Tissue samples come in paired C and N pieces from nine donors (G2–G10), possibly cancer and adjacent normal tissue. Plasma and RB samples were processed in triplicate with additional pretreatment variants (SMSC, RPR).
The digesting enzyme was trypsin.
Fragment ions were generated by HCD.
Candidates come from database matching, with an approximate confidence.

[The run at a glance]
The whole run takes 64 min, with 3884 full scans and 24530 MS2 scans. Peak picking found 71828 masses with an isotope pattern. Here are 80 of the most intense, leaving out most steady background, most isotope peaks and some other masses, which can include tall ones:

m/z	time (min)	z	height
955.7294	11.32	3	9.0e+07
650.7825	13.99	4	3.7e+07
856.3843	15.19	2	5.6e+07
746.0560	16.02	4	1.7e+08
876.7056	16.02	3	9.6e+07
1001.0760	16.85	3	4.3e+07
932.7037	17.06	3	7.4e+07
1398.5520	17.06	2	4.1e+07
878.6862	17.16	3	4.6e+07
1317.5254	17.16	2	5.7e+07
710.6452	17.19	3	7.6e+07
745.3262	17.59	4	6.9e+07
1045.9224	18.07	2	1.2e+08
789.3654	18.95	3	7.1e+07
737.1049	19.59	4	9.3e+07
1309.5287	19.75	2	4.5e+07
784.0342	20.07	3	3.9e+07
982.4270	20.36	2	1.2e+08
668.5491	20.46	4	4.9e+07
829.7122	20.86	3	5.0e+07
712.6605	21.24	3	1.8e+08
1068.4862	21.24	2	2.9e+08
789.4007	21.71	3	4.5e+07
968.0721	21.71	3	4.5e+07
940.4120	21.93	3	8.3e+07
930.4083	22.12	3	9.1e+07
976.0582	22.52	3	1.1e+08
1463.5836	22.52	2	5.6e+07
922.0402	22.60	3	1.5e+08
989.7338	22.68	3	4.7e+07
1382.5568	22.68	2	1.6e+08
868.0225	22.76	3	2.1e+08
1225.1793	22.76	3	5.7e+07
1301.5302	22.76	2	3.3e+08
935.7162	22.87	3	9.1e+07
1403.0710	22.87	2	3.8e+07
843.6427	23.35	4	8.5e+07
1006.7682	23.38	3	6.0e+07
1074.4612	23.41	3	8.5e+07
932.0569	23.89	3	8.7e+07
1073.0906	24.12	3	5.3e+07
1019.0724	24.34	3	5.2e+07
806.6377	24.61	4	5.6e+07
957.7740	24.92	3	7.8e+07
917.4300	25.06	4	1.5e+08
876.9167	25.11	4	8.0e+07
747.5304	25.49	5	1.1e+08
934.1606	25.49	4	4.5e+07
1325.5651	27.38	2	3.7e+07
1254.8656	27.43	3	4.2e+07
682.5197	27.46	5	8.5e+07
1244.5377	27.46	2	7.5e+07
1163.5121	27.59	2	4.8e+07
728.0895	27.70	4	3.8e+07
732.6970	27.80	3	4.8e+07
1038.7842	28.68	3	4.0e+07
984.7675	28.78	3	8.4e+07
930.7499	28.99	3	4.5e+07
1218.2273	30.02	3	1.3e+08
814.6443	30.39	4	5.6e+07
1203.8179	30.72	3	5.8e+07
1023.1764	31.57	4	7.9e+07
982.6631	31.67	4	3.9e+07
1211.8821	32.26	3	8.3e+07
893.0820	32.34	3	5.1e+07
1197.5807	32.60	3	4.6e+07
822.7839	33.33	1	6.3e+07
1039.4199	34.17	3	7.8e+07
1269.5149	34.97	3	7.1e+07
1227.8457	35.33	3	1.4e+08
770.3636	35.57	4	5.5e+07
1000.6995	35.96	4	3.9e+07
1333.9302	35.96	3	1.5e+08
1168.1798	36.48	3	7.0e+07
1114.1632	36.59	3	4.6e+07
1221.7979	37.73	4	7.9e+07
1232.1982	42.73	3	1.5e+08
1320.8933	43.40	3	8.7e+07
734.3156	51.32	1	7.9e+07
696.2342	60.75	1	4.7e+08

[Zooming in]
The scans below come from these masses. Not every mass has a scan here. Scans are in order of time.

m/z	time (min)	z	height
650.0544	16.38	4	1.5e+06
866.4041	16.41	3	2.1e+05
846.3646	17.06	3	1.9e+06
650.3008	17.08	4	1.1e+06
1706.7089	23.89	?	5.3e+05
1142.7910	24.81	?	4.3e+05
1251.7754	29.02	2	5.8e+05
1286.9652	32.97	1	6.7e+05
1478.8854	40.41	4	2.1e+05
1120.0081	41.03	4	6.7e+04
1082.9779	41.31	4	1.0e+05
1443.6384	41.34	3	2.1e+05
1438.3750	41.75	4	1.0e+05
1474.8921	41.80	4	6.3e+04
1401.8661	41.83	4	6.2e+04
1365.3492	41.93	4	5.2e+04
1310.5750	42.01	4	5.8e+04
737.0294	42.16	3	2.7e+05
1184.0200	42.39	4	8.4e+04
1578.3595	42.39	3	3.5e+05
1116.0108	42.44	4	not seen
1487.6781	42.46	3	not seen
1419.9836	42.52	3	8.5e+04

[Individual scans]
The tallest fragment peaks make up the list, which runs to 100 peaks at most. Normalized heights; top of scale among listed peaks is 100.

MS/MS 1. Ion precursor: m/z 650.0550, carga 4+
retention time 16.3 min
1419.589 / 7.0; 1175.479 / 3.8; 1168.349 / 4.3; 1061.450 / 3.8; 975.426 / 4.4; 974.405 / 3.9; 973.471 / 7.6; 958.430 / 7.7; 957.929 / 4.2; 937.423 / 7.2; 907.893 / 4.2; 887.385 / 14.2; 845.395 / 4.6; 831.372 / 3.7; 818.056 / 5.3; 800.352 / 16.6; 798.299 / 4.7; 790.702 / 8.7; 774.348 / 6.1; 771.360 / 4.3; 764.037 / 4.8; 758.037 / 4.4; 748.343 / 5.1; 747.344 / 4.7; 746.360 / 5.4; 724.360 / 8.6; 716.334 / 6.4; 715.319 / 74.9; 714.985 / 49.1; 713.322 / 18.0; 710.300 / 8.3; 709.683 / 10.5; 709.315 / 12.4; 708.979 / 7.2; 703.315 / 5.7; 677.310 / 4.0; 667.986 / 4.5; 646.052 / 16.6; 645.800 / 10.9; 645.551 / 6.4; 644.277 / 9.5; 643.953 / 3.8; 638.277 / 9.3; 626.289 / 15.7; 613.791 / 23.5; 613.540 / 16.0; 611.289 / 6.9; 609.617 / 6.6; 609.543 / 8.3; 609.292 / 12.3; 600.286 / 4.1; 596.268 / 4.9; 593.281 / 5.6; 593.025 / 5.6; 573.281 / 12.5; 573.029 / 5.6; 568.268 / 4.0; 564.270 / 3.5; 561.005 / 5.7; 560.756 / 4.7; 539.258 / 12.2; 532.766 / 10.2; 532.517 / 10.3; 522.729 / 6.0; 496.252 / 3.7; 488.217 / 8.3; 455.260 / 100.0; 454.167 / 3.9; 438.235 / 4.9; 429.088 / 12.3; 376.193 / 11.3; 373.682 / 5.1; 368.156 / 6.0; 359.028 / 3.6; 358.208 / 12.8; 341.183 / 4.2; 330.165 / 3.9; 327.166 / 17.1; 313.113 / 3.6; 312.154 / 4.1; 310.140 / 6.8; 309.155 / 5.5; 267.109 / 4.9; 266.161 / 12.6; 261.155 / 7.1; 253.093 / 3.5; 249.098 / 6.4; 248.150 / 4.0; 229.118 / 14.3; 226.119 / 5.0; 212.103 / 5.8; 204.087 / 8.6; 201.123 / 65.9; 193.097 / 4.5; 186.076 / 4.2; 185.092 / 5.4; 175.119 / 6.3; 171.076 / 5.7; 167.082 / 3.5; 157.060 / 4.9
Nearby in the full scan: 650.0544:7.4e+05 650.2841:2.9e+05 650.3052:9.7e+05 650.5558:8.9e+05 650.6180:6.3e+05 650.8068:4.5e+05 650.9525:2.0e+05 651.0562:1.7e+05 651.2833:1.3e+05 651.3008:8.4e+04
Putative peptide: DLTEHKPSVSNHTQDHSNDPPNK, probability 0.90
Peaks accounted for: y2+ = 261.16, y3+ = 358.21, y4+ = 455.26, y7+ = 771.36, y17++ = 937.42, y18+++ = 667.99, y21++++ = 593.03, b2+ = 229.12, b3+ = 330.17, b5+ = 596.27, b6+ = 724.36, b15++ = 845.40, b16+++ = 609.62, b19+++ = 714.99, y3-NH3+ = 341.18, y4-NH3+ = 438.24, b3-H2O+ = 312.15, b10-NH3++ = 539.26, a2+ = 201.12, a5+ = 568.27, precursor-H2O++++ = 645.55, precursor-NH3++++ = 645.80, int PPN = 309.16, int DPP = 310.14, int TEH = 368.16, int DHSN = 454.17, int TEHK = 496.25, y21++++ isotope = 593.28, precursor-NH3++++ isotope = 646.05, b19+++ isotope = 715.32

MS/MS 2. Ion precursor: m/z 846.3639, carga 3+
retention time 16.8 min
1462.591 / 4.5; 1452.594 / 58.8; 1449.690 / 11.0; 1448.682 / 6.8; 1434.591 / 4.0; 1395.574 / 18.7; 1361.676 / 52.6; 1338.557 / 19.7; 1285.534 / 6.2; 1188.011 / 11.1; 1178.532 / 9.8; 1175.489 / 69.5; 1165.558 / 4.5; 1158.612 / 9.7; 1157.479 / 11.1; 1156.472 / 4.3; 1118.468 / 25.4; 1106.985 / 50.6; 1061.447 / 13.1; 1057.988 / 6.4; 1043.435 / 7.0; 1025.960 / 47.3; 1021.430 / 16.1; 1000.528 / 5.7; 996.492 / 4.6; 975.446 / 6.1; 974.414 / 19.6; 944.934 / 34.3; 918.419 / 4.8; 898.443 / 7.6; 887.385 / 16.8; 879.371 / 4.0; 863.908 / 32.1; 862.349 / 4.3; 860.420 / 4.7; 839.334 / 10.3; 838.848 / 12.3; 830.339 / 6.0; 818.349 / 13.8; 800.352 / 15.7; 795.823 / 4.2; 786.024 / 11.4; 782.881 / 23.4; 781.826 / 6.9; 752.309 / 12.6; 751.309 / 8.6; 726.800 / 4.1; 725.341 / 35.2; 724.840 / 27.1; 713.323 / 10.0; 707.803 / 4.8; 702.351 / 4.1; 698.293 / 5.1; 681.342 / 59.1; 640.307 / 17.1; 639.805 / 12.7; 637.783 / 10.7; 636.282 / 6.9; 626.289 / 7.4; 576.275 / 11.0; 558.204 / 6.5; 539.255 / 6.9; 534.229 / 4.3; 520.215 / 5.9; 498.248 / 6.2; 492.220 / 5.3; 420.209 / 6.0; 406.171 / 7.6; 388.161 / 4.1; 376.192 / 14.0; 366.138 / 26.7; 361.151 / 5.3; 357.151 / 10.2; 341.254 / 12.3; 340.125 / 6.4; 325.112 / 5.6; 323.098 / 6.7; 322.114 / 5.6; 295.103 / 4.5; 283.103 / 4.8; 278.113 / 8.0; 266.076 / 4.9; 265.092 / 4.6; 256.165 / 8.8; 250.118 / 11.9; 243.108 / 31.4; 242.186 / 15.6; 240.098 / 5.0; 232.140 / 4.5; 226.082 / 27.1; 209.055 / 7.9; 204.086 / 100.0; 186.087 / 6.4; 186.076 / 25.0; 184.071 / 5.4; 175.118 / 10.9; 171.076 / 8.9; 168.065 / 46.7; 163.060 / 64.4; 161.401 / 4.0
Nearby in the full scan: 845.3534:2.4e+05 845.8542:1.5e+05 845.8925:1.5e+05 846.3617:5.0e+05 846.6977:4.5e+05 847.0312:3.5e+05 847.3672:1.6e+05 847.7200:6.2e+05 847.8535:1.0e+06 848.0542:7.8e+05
Putative peptide: YFAKPRNQGGY[+79.9663]GGSSSSSSYGSGR, probability 0.85 or Y[+79.9663]FAKPRNQGGYGGSSSSSSYGSGR, probability 0.10
Localization is not certain.
Peaks accounted for (first sequence): y1+ = 175.12, y2+ = 232.14, y4+ = 376.19, y5+ = 539.26, y6+ = 626.29, y7+ = 713.32, y8+ = 800.35, y9+ = 887.39, y10+ = 974.41, y11+ = 1061.45, y12+ = 1118.47, y13+ = 1175.49, y11-H2O+ = 1043.44, y13-H2O+ = 1157.48

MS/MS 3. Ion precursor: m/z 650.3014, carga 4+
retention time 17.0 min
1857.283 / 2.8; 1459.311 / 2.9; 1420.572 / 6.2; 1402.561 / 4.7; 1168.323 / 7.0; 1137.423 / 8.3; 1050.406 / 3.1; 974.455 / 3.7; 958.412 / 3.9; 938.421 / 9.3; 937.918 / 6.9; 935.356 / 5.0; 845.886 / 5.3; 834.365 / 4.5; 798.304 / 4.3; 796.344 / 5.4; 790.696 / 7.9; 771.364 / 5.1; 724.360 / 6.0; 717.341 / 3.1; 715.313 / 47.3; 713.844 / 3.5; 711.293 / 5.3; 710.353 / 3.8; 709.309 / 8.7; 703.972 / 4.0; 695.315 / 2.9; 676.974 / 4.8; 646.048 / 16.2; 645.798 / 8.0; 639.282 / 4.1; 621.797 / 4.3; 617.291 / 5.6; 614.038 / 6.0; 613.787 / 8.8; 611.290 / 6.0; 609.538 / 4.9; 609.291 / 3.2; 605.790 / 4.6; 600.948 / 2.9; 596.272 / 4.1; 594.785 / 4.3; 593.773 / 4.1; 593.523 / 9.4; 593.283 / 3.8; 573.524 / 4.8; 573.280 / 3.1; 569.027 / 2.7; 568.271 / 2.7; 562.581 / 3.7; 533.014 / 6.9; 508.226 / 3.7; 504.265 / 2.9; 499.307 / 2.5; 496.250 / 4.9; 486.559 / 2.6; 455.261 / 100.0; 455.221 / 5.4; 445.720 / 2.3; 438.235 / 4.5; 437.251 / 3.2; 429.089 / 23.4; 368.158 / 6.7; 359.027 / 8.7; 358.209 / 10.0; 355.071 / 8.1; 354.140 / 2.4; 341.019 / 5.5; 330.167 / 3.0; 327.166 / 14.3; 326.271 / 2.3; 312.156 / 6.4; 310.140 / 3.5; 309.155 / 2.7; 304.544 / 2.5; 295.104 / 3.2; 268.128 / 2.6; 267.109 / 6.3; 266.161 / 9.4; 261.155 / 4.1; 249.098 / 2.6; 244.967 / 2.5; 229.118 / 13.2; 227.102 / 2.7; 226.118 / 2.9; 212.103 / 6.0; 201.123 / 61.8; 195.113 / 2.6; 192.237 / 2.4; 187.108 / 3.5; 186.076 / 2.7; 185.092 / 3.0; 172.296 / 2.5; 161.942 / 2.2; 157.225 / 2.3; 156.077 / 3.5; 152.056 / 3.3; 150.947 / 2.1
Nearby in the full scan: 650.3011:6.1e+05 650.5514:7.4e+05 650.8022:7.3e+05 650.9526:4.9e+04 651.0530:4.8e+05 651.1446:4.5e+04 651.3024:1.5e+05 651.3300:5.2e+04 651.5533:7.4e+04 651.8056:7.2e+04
Compared with scan 1, the neutral mass is about 0.99 Da heavier. Recurring here: scan 1's b2+, b3+, b5+, b6+, y2+, y3+, y4+ and y7+. Moved by the same mass, divided by the ion's charge: scan 1's b15++ to 845.89, b19+++ to 715.31, y17++ to 937.92.
Putative peptide: DLTEHKPSVSN[+0.9840]HTQDHSNDPPNK, probability 0.90
Peaks accounted for: y2+ = 261.16, y3+ = 358.21, y4+ = 455.26, y7+ = 771.36, y12++ = 695.32, y14++ = 796.34, y17++ = 937.92, y21+++ = 790.70, b2+ = 229.12, b3+ = 330.17, b5+ = 596.27, b6+ = 724.36, b9++ = 504.27, b15++ = 845.89, b18+++ = 676.97, b19+++ = 715.31, y4-H2O+ = 437.25, y4-NH3+ = 438.24, b3-H2O+ = 312.16, b8-H2O++ = 445.72, a2+ = 201.12, a5+ = 568.27, precursor-H2O++++ = 645.80, precursor-NH3++++ = 646.05, int PS = 185.09, int SV = 187.11, int PP = 195.11, int PN = 212.10, int EH-H2O = 249.10, int HK = 266.16, int EH = 267.11, int PPN = 309.16, int DPP = 310.14, int N[+0.9840]HT = 354.14, int TEH = 368.16, int TEHK = 496.25, y17++ isotope = 938.42

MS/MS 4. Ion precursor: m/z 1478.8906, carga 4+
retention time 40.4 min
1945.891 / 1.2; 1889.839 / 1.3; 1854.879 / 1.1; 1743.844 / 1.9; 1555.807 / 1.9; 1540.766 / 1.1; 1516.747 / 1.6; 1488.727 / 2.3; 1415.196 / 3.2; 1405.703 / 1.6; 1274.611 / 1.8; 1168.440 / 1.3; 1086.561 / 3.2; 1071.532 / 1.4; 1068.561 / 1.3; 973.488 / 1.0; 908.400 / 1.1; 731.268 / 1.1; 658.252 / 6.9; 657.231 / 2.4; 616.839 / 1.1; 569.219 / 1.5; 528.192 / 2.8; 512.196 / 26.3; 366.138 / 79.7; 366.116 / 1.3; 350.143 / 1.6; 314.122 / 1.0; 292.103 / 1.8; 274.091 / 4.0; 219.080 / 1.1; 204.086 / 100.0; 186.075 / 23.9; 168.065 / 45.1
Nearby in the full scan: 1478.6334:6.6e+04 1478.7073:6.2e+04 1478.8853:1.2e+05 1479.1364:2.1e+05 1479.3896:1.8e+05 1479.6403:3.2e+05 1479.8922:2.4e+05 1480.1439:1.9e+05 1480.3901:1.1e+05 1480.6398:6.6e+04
Putative peptide: unknown

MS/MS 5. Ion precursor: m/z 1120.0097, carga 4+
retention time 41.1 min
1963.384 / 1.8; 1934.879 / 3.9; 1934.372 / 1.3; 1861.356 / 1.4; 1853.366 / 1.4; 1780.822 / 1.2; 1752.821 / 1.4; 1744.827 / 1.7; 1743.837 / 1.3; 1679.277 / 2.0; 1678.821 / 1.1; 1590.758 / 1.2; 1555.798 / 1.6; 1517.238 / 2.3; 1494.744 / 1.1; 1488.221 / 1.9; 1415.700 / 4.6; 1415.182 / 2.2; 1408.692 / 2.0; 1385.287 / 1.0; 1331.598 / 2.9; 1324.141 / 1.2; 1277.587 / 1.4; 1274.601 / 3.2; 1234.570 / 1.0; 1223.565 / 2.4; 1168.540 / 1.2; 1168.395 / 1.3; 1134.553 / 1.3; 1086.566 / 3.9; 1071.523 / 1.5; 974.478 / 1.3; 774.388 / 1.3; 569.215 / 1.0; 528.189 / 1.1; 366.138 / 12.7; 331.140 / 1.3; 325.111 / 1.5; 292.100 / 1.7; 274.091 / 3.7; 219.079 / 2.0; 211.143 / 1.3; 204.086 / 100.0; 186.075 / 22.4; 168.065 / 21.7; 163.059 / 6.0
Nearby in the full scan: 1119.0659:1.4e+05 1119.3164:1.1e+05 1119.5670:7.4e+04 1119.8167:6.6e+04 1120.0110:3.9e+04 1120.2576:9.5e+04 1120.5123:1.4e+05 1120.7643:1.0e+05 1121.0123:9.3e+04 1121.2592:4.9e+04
Putative peptide: no confident match

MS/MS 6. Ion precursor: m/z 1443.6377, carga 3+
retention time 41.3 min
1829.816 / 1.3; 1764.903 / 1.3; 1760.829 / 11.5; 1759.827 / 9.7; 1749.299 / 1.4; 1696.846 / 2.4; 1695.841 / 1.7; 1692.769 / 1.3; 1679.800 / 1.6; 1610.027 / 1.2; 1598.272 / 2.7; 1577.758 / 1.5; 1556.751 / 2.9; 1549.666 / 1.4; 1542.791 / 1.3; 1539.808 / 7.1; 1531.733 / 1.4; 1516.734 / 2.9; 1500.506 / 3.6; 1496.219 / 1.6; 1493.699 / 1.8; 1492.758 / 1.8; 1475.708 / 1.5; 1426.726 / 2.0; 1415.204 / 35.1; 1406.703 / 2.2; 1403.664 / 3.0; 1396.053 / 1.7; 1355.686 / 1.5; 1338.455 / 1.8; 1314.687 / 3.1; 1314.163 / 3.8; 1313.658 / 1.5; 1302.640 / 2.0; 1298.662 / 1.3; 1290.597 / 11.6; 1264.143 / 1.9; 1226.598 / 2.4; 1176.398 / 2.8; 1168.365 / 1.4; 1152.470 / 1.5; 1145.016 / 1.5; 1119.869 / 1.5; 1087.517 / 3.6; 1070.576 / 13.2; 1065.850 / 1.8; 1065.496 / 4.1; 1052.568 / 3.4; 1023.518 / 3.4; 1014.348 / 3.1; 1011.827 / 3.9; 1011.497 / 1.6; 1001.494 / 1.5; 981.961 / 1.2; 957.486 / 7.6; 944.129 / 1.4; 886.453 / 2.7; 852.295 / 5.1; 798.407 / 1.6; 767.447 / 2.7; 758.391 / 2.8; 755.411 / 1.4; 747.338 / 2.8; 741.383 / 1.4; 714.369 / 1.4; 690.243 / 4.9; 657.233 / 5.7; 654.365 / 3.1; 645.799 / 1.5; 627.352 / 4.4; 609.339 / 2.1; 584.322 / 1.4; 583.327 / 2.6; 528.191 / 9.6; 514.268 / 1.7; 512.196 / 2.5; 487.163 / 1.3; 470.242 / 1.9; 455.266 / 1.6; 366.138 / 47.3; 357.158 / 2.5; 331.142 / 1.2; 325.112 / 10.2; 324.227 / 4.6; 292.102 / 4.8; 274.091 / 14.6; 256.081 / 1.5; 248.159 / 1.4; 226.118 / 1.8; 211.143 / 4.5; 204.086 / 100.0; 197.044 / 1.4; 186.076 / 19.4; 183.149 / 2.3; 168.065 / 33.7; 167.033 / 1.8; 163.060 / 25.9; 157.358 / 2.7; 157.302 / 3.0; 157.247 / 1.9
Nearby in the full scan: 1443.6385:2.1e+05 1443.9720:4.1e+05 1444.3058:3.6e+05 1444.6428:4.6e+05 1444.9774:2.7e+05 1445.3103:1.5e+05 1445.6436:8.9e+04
Putative peptide: MATPLLMQALPMGALPQGPM[+15.9949]QNATK, glycosylated (about 1703 Da of glycan, composition uncertain), probability 0.90
Peaks accounted for: y2+ = 248.16, y10+ = 1087.52, y15+ = 1556.75, b5+ = 514.27, b6+ = 627.35, b7+ = 758.39, b8+ = 886.45, b9+ = 957.49, b10+ = 1070.58, b12+ = 1298.66, b13+ = 1355.69, b14+ = 1426.73, b15+ = 1539.81, b17+ = 1764.90, y7-CH4SO+ = 741.38, y8-CH4SO+ = 798.41, y10-CH4SO+ = 1023.52, y15-CH4SO+ = 1492.76, b6-H2O+ = 609.34, b10-H2O+ = 1052.57, HexNAc-2H2O oxonium = 168.07, HexNAc-H2O oxonium = 186.08, HexNAc oxonium = 204.09, HexHexNAc oxonium = 366.14, Hex2HexNAc oxonium = 528.19, Y2+++ = 1011.50, Y0++ = 1313.66, Y1++ = 1415.20, Y2++ = 1516.73, Y5++ = 1759.83, int PL-CO = 183.15, int PL = 211.14, int PQ = 226.12, int PLL = 324.23, int MQA = 331.14, int PMGA = 357.16, int PLLM = 455.27, int PMGAL = 470.24, int PLLMQ = 583.33, int PLLMQA = 654.37, Y2+++ isotope = 1011.83, Y0++ isotope = 1314.16

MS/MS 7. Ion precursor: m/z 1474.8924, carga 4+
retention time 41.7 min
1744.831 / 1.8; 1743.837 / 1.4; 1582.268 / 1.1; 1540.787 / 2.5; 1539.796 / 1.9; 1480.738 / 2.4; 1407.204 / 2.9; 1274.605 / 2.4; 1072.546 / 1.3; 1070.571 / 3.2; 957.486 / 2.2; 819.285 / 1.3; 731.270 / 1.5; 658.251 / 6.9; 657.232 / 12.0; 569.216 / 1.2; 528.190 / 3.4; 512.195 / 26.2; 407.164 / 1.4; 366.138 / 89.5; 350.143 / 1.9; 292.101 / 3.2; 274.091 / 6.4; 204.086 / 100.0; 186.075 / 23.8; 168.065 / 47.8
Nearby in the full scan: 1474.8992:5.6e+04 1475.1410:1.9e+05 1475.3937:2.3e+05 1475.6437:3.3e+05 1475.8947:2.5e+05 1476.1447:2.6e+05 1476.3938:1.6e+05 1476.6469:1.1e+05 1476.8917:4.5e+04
Putative peptide: unidentified

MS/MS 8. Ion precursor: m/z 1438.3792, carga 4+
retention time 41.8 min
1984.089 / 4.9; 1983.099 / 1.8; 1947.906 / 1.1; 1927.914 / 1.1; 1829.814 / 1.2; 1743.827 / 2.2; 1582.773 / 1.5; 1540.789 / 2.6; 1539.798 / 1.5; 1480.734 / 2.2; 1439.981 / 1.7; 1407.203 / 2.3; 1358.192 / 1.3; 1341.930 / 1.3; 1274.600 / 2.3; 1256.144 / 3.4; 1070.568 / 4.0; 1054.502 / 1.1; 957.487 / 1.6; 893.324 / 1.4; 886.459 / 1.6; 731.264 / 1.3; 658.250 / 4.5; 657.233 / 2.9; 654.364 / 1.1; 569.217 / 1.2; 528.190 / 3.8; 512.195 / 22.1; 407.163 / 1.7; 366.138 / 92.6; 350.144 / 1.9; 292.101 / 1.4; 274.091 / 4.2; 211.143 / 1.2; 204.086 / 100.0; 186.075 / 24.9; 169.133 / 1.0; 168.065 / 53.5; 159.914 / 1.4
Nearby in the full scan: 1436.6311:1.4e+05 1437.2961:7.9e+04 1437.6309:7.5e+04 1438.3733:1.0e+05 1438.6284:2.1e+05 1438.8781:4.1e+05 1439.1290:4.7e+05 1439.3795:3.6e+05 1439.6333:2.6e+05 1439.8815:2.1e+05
Putative peptide: unassigned

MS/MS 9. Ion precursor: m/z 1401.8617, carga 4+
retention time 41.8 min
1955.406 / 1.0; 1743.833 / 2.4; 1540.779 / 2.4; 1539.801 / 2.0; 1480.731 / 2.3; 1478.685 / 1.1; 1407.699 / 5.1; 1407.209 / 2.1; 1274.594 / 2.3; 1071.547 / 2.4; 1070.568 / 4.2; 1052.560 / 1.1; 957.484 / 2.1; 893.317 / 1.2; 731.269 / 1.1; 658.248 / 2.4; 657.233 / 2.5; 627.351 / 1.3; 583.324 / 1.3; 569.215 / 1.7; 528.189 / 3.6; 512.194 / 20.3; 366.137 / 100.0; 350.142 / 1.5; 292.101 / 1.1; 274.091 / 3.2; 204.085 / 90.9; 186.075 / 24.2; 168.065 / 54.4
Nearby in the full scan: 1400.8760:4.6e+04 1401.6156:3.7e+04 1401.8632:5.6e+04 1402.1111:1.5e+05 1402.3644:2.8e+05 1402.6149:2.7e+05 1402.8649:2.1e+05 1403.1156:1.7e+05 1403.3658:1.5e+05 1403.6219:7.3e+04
Putative peptide: none found

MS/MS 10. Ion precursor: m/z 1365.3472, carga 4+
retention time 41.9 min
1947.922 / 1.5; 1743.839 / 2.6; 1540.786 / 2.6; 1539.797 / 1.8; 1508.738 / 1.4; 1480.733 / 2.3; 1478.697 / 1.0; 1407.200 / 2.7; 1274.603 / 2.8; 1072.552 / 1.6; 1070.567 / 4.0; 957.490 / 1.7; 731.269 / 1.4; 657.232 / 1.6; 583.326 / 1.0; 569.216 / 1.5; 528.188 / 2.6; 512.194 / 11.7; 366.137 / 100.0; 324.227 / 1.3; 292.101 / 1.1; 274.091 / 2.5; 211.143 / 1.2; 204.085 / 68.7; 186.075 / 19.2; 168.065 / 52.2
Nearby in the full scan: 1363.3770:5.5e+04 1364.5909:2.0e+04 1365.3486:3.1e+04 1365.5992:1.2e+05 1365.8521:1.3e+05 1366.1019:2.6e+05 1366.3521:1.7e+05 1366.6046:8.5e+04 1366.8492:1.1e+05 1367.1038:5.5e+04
Putative peptide: not identified

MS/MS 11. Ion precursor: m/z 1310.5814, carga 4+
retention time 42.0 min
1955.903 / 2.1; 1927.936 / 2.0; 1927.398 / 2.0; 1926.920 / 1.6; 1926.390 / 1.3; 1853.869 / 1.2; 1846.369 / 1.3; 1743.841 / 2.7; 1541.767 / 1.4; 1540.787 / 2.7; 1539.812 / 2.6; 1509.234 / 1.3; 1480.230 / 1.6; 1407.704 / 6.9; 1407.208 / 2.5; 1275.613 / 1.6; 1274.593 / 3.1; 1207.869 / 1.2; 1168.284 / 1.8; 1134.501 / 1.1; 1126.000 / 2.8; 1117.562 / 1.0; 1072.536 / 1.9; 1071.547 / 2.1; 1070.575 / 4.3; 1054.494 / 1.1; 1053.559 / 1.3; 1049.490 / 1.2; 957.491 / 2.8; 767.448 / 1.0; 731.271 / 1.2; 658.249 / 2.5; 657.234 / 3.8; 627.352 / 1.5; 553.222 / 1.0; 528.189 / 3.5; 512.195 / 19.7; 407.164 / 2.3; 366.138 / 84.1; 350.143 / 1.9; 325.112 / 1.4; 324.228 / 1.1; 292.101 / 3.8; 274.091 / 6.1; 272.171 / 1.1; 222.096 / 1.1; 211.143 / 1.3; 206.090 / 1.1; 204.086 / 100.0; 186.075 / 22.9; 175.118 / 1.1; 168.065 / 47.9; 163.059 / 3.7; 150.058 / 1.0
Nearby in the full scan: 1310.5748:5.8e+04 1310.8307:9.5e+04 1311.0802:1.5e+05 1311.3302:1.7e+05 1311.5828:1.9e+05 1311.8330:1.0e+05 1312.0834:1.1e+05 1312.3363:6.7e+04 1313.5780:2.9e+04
Putative peptide: unidentified

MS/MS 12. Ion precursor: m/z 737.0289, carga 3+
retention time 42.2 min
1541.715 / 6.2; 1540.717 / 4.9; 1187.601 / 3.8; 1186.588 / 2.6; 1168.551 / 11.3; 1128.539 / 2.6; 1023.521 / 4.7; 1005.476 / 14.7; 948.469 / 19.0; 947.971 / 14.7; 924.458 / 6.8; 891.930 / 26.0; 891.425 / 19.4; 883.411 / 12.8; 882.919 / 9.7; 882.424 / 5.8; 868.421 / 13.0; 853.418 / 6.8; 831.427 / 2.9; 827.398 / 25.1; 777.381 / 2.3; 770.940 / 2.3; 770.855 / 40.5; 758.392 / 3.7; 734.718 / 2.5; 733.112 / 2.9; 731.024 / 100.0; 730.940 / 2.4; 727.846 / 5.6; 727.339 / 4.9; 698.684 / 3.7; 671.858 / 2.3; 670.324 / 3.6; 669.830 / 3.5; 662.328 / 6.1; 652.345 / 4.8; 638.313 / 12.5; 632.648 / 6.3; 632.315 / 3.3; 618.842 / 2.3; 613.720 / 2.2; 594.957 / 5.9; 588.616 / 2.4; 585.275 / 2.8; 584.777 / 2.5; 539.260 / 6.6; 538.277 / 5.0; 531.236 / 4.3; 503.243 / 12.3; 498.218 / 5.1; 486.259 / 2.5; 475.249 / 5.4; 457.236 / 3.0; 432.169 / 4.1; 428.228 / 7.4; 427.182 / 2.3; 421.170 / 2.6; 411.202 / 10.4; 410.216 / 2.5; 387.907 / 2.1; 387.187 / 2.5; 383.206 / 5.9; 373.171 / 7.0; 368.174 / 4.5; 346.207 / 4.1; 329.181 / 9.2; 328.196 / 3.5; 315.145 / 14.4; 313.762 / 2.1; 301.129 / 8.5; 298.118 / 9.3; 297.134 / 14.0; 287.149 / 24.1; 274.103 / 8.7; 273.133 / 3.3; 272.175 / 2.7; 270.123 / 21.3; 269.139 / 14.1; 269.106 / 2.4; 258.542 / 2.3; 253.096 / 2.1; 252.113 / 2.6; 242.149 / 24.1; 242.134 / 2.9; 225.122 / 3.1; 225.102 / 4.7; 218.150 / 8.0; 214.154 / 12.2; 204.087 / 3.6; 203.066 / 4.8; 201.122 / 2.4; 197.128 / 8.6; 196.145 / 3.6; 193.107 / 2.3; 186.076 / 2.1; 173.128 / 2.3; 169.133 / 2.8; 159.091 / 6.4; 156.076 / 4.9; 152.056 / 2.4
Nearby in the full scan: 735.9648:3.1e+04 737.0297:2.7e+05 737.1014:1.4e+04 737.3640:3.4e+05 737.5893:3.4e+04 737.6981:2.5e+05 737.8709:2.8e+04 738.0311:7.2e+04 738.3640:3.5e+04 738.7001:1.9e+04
Putative peptide: QWIQISDAVYHMVYEQAK, probability 0.99
Peaks accounted for: y2+ = 218.15, y3+ = 346.21, y4+ = 475.25, y5+ = 638.31, y7+ = 868.42, y8+ = 1005.48, y8++ = 503.24, y9+ = 1168.55, y9++ = 584.78, y11++ = 669.83, y12++ = 727.34, y13+ = 1540.72, y13++ = 770.86, y14++ = 827.40, y15++ = 891.43, y16++ = 947.97, y16+++ = 632.32, b2+ = 315.15, b3+ = 428.23, y2-NH3+ = 201.12, y3-H2O+ = 328.20, y3-NH3+ = 329.18, y4-H2O+ = 457.24, y15-H2O++ = 882.42, y15-NH3++ = 882.92, b2-H2O+ = 297.13, b2-NH3+ = 298.12, b3-H2O+ = 410.22, b3-NH3+ = 411.20, b4-H2O+ = 538.28, b4-NH3+ = 539.26, b5-NH3+ = 652.35, b7-H2O+ = 853.42, b8-H2O+ = 924.46, b9-H2O+ = 1023.52, b10-H2O+ = 1186.59, b11-H2O++ = 662.33, b12-H2O++ = 727.85, b13-H2O++ = 777.38, a2+ = 287.15, precursor-H2O+++ = 731.02, int SD = 203.07, int IQ-CO = 214.15, int IQ = 242.15, int HM = 269.11, int YH-CO = 273.13, int SDA = 274.10, int YH = 301.13, int HMV = 368.17, int SDAV = 373.17, int ISDA = 387.19, int YEQ = 421.17, int YHM = 432.17, int VYHM = 531.24, imm(W) = 159.09, y9++ isotope = 585.28, y16+++ isotope = 632.65, y15++ isotope = 891.93, y16++ isotope = 948.47, b10-H2O+ isotope = 1187.60, y13+ isotope = 1541.72

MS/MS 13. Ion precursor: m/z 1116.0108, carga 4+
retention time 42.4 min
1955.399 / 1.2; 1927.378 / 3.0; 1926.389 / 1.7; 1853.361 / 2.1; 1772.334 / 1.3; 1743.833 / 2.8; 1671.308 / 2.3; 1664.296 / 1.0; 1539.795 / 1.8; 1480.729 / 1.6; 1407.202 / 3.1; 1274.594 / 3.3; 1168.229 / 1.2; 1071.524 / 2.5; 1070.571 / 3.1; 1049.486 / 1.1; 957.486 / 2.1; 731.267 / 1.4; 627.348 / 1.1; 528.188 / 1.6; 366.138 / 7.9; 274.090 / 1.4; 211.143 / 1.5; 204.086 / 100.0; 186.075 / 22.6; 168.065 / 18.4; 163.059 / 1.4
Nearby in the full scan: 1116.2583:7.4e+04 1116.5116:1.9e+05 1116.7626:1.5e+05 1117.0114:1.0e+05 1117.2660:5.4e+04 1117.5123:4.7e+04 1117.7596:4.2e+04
Putative peptide: none found

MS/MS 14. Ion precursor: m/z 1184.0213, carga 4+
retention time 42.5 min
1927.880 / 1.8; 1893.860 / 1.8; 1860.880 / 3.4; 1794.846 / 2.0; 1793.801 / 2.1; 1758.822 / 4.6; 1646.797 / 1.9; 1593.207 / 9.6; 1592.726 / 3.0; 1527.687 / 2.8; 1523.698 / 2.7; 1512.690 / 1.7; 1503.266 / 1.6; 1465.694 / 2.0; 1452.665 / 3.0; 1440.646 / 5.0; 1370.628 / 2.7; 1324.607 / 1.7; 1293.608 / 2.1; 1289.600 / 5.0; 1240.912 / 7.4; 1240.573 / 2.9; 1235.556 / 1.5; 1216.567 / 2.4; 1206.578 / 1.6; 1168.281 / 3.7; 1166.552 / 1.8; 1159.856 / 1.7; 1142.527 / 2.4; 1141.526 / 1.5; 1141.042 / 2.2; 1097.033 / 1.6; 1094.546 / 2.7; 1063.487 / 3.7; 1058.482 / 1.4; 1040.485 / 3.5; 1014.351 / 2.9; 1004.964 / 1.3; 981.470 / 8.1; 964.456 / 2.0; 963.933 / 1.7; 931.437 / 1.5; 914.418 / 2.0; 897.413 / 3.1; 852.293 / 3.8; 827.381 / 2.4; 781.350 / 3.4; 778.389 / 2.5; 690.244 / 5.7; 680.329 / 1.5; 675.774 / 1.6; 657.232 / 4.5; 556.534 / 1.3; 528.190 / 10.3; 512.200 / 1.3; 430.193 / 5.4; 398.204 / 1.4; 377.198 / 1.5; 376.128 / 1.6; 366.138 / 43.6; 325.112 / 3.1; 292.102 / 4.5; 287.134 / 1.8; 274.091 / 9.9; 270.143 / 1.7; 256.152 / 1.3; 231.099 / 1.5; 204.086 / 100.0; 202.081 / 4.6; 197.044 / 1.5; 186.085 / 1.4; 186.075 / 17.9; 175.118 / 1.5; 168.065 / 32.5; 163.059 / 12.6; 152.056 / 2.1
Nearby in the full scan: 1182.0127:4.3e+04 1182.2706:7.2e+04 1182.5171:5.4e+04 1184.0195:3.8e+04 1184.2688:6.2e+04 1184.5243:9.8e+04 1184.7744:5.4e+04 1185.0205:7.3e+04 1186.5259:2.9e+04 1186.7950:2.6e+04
Putative peptide: SNLDPSNVDSLFYAAQASQALSGC[+57.0215]EISISNETK carrying about 1216 Da of N-glycan of unsettled composition, probability 0.90
Peaks accounted for: y3+ = 377.20, y7+ = 778.39, y12+ = 1324.61, y17+ = 1794.85, b2+ = 202.08, b4+ = 430.19, b8+ = 827.38, b11+ = 1142.53, b12+ = 1289.60, b13+ = 1452.67, b14+ = 1523.70, b17+ = 1793.80, y30-H2O++ = 1592.73, y30-NH3++ = 1593.21, HexNAc-2H2O oxonium = 168.07, HexNAc-H2O oxonium = 186.08, HexNAc oxonium = 204.09, HexHexNAc oxonium = 366.14, Hex2HexNAc oxonium = 528.19, Y2++++ = 981.47, Y1+++ = 1240.57, Y0++ = 1758.82, int ET = 231.10, int QAS = 287.13, int PSNV = 398.20, Y1+++ isotope = 1240.91

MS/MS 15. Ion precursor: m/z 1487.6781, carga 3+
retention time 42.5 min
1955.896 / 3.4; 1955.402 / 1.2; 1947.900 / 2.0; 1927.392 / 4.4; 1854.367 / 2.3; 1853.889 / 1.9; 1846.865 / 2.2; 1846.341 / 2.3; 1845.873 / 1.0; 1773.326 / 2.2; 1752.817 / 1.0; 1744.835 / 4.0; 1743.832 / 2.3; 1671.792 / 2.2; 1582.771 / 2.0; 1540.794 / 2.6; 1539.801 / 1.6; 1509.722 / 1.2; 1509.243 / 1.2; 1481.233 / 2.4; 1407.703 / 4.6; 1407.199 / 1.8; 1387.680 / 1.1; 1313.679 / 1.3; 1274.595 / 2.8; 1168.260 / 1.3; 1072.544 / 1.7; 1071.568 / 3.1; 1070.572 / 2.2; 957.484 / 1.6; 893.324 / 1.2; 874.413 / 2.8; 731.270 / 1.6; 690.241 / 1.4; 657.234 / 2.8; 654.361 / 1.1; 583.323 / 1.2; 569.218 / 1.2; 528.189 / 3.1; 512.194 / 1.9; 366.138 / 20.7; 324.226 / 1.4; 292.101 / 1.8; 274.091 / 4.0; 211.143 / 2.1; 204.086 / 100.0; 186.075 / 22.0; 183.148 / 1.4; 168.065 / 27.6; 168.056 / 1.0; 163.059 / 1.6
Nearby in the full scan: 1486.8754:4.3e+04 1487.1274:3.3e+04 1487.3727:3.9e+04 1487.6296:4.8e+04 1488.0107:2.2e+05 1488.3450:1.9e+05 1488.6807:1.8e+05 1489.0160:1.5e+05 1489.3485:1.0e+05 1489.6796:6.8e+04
Putative peptide: no confident match

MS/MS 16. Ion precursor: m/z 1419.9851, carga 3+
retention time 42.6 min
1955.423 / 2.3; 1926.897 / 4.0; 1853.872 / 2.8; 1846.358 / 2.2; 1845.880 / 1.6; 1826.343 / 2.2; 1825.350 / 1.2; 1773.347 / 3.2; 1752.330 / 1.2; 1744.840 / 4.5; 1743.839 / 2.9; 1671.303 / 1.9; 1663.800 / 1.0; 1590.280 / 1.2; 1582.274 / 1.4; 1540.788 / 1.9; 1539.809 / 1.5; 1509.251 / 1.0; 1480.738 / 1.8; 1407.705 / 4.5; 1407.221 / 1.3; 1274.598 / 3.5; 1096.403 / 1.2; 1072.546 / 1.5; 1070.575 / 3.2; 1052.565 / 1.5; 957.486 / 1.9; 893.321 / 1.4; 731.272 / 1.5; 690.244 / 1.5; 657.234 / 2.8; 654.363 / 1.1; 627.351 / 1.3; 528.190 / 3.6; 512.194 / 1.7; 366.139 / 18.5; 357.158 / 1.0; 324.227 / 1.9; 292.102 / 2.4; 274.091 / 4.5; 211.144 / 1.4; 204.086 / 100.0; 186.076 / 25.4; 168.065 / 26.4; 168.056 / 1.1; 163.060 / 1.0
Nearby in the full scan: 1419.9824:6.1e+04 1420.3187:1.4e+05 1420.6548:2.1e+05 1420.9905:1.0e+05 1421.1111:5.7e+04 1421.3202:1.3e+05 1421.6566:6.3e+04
Putative peptide: unknown

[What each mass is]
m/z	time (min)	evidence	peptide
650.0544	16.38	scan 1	DLTEHKPSVSNHTQDHSNDPPNK
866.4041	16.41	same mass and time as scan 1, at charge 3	DLTEHKPSVSNHTQDHSNDPPNK
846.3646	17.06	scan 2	YFAKPRNQGGY[+79.9663]GGSSSSSSYGSGR (site uncertain)
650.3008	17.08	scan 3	DLTEHKPSVSN[+0.9840]HTQDHSNDPPNK
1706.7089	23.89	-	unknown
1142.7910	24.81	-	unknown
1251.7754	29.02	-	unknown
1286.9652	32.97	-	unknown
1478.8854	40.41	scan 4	unknown
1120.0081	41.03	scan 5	unknown
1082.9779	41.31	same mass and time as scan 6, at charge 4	MATPLLMQALPMGALPQGPM[+15.9949]QNATK, glycosylated (about 1703 Da of glycan, composition uncertain)
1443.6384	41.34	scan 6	MATPLLMQALPMGALPQGPM[+15.9949]QNATK plus an N-glycan near 1703 Da; its composition is open
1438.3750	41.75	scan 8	unknown
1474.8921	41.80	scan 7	unknown
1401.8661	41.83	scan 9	unknown
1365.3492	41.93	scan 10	unknown
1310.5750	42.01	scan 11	unknown
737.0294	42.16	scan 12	QWIQISDAVYHMVYEQAK
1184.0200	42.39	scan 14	SNLDPSNVDSLFYAAQASQALSGC[+57.0215]EISISNETK with an N-glycan of about 1216 Da, composition not settled
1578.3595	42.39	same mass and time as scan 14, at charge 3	SNLDPSNVDSLFYAAQASQALSGC[+57.0215]EISISNETK plus an N-glycan near 1216 Da; its composition is open
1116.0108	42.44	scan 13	unknown
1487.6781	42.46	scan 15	unknown
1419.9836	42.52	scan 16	unknown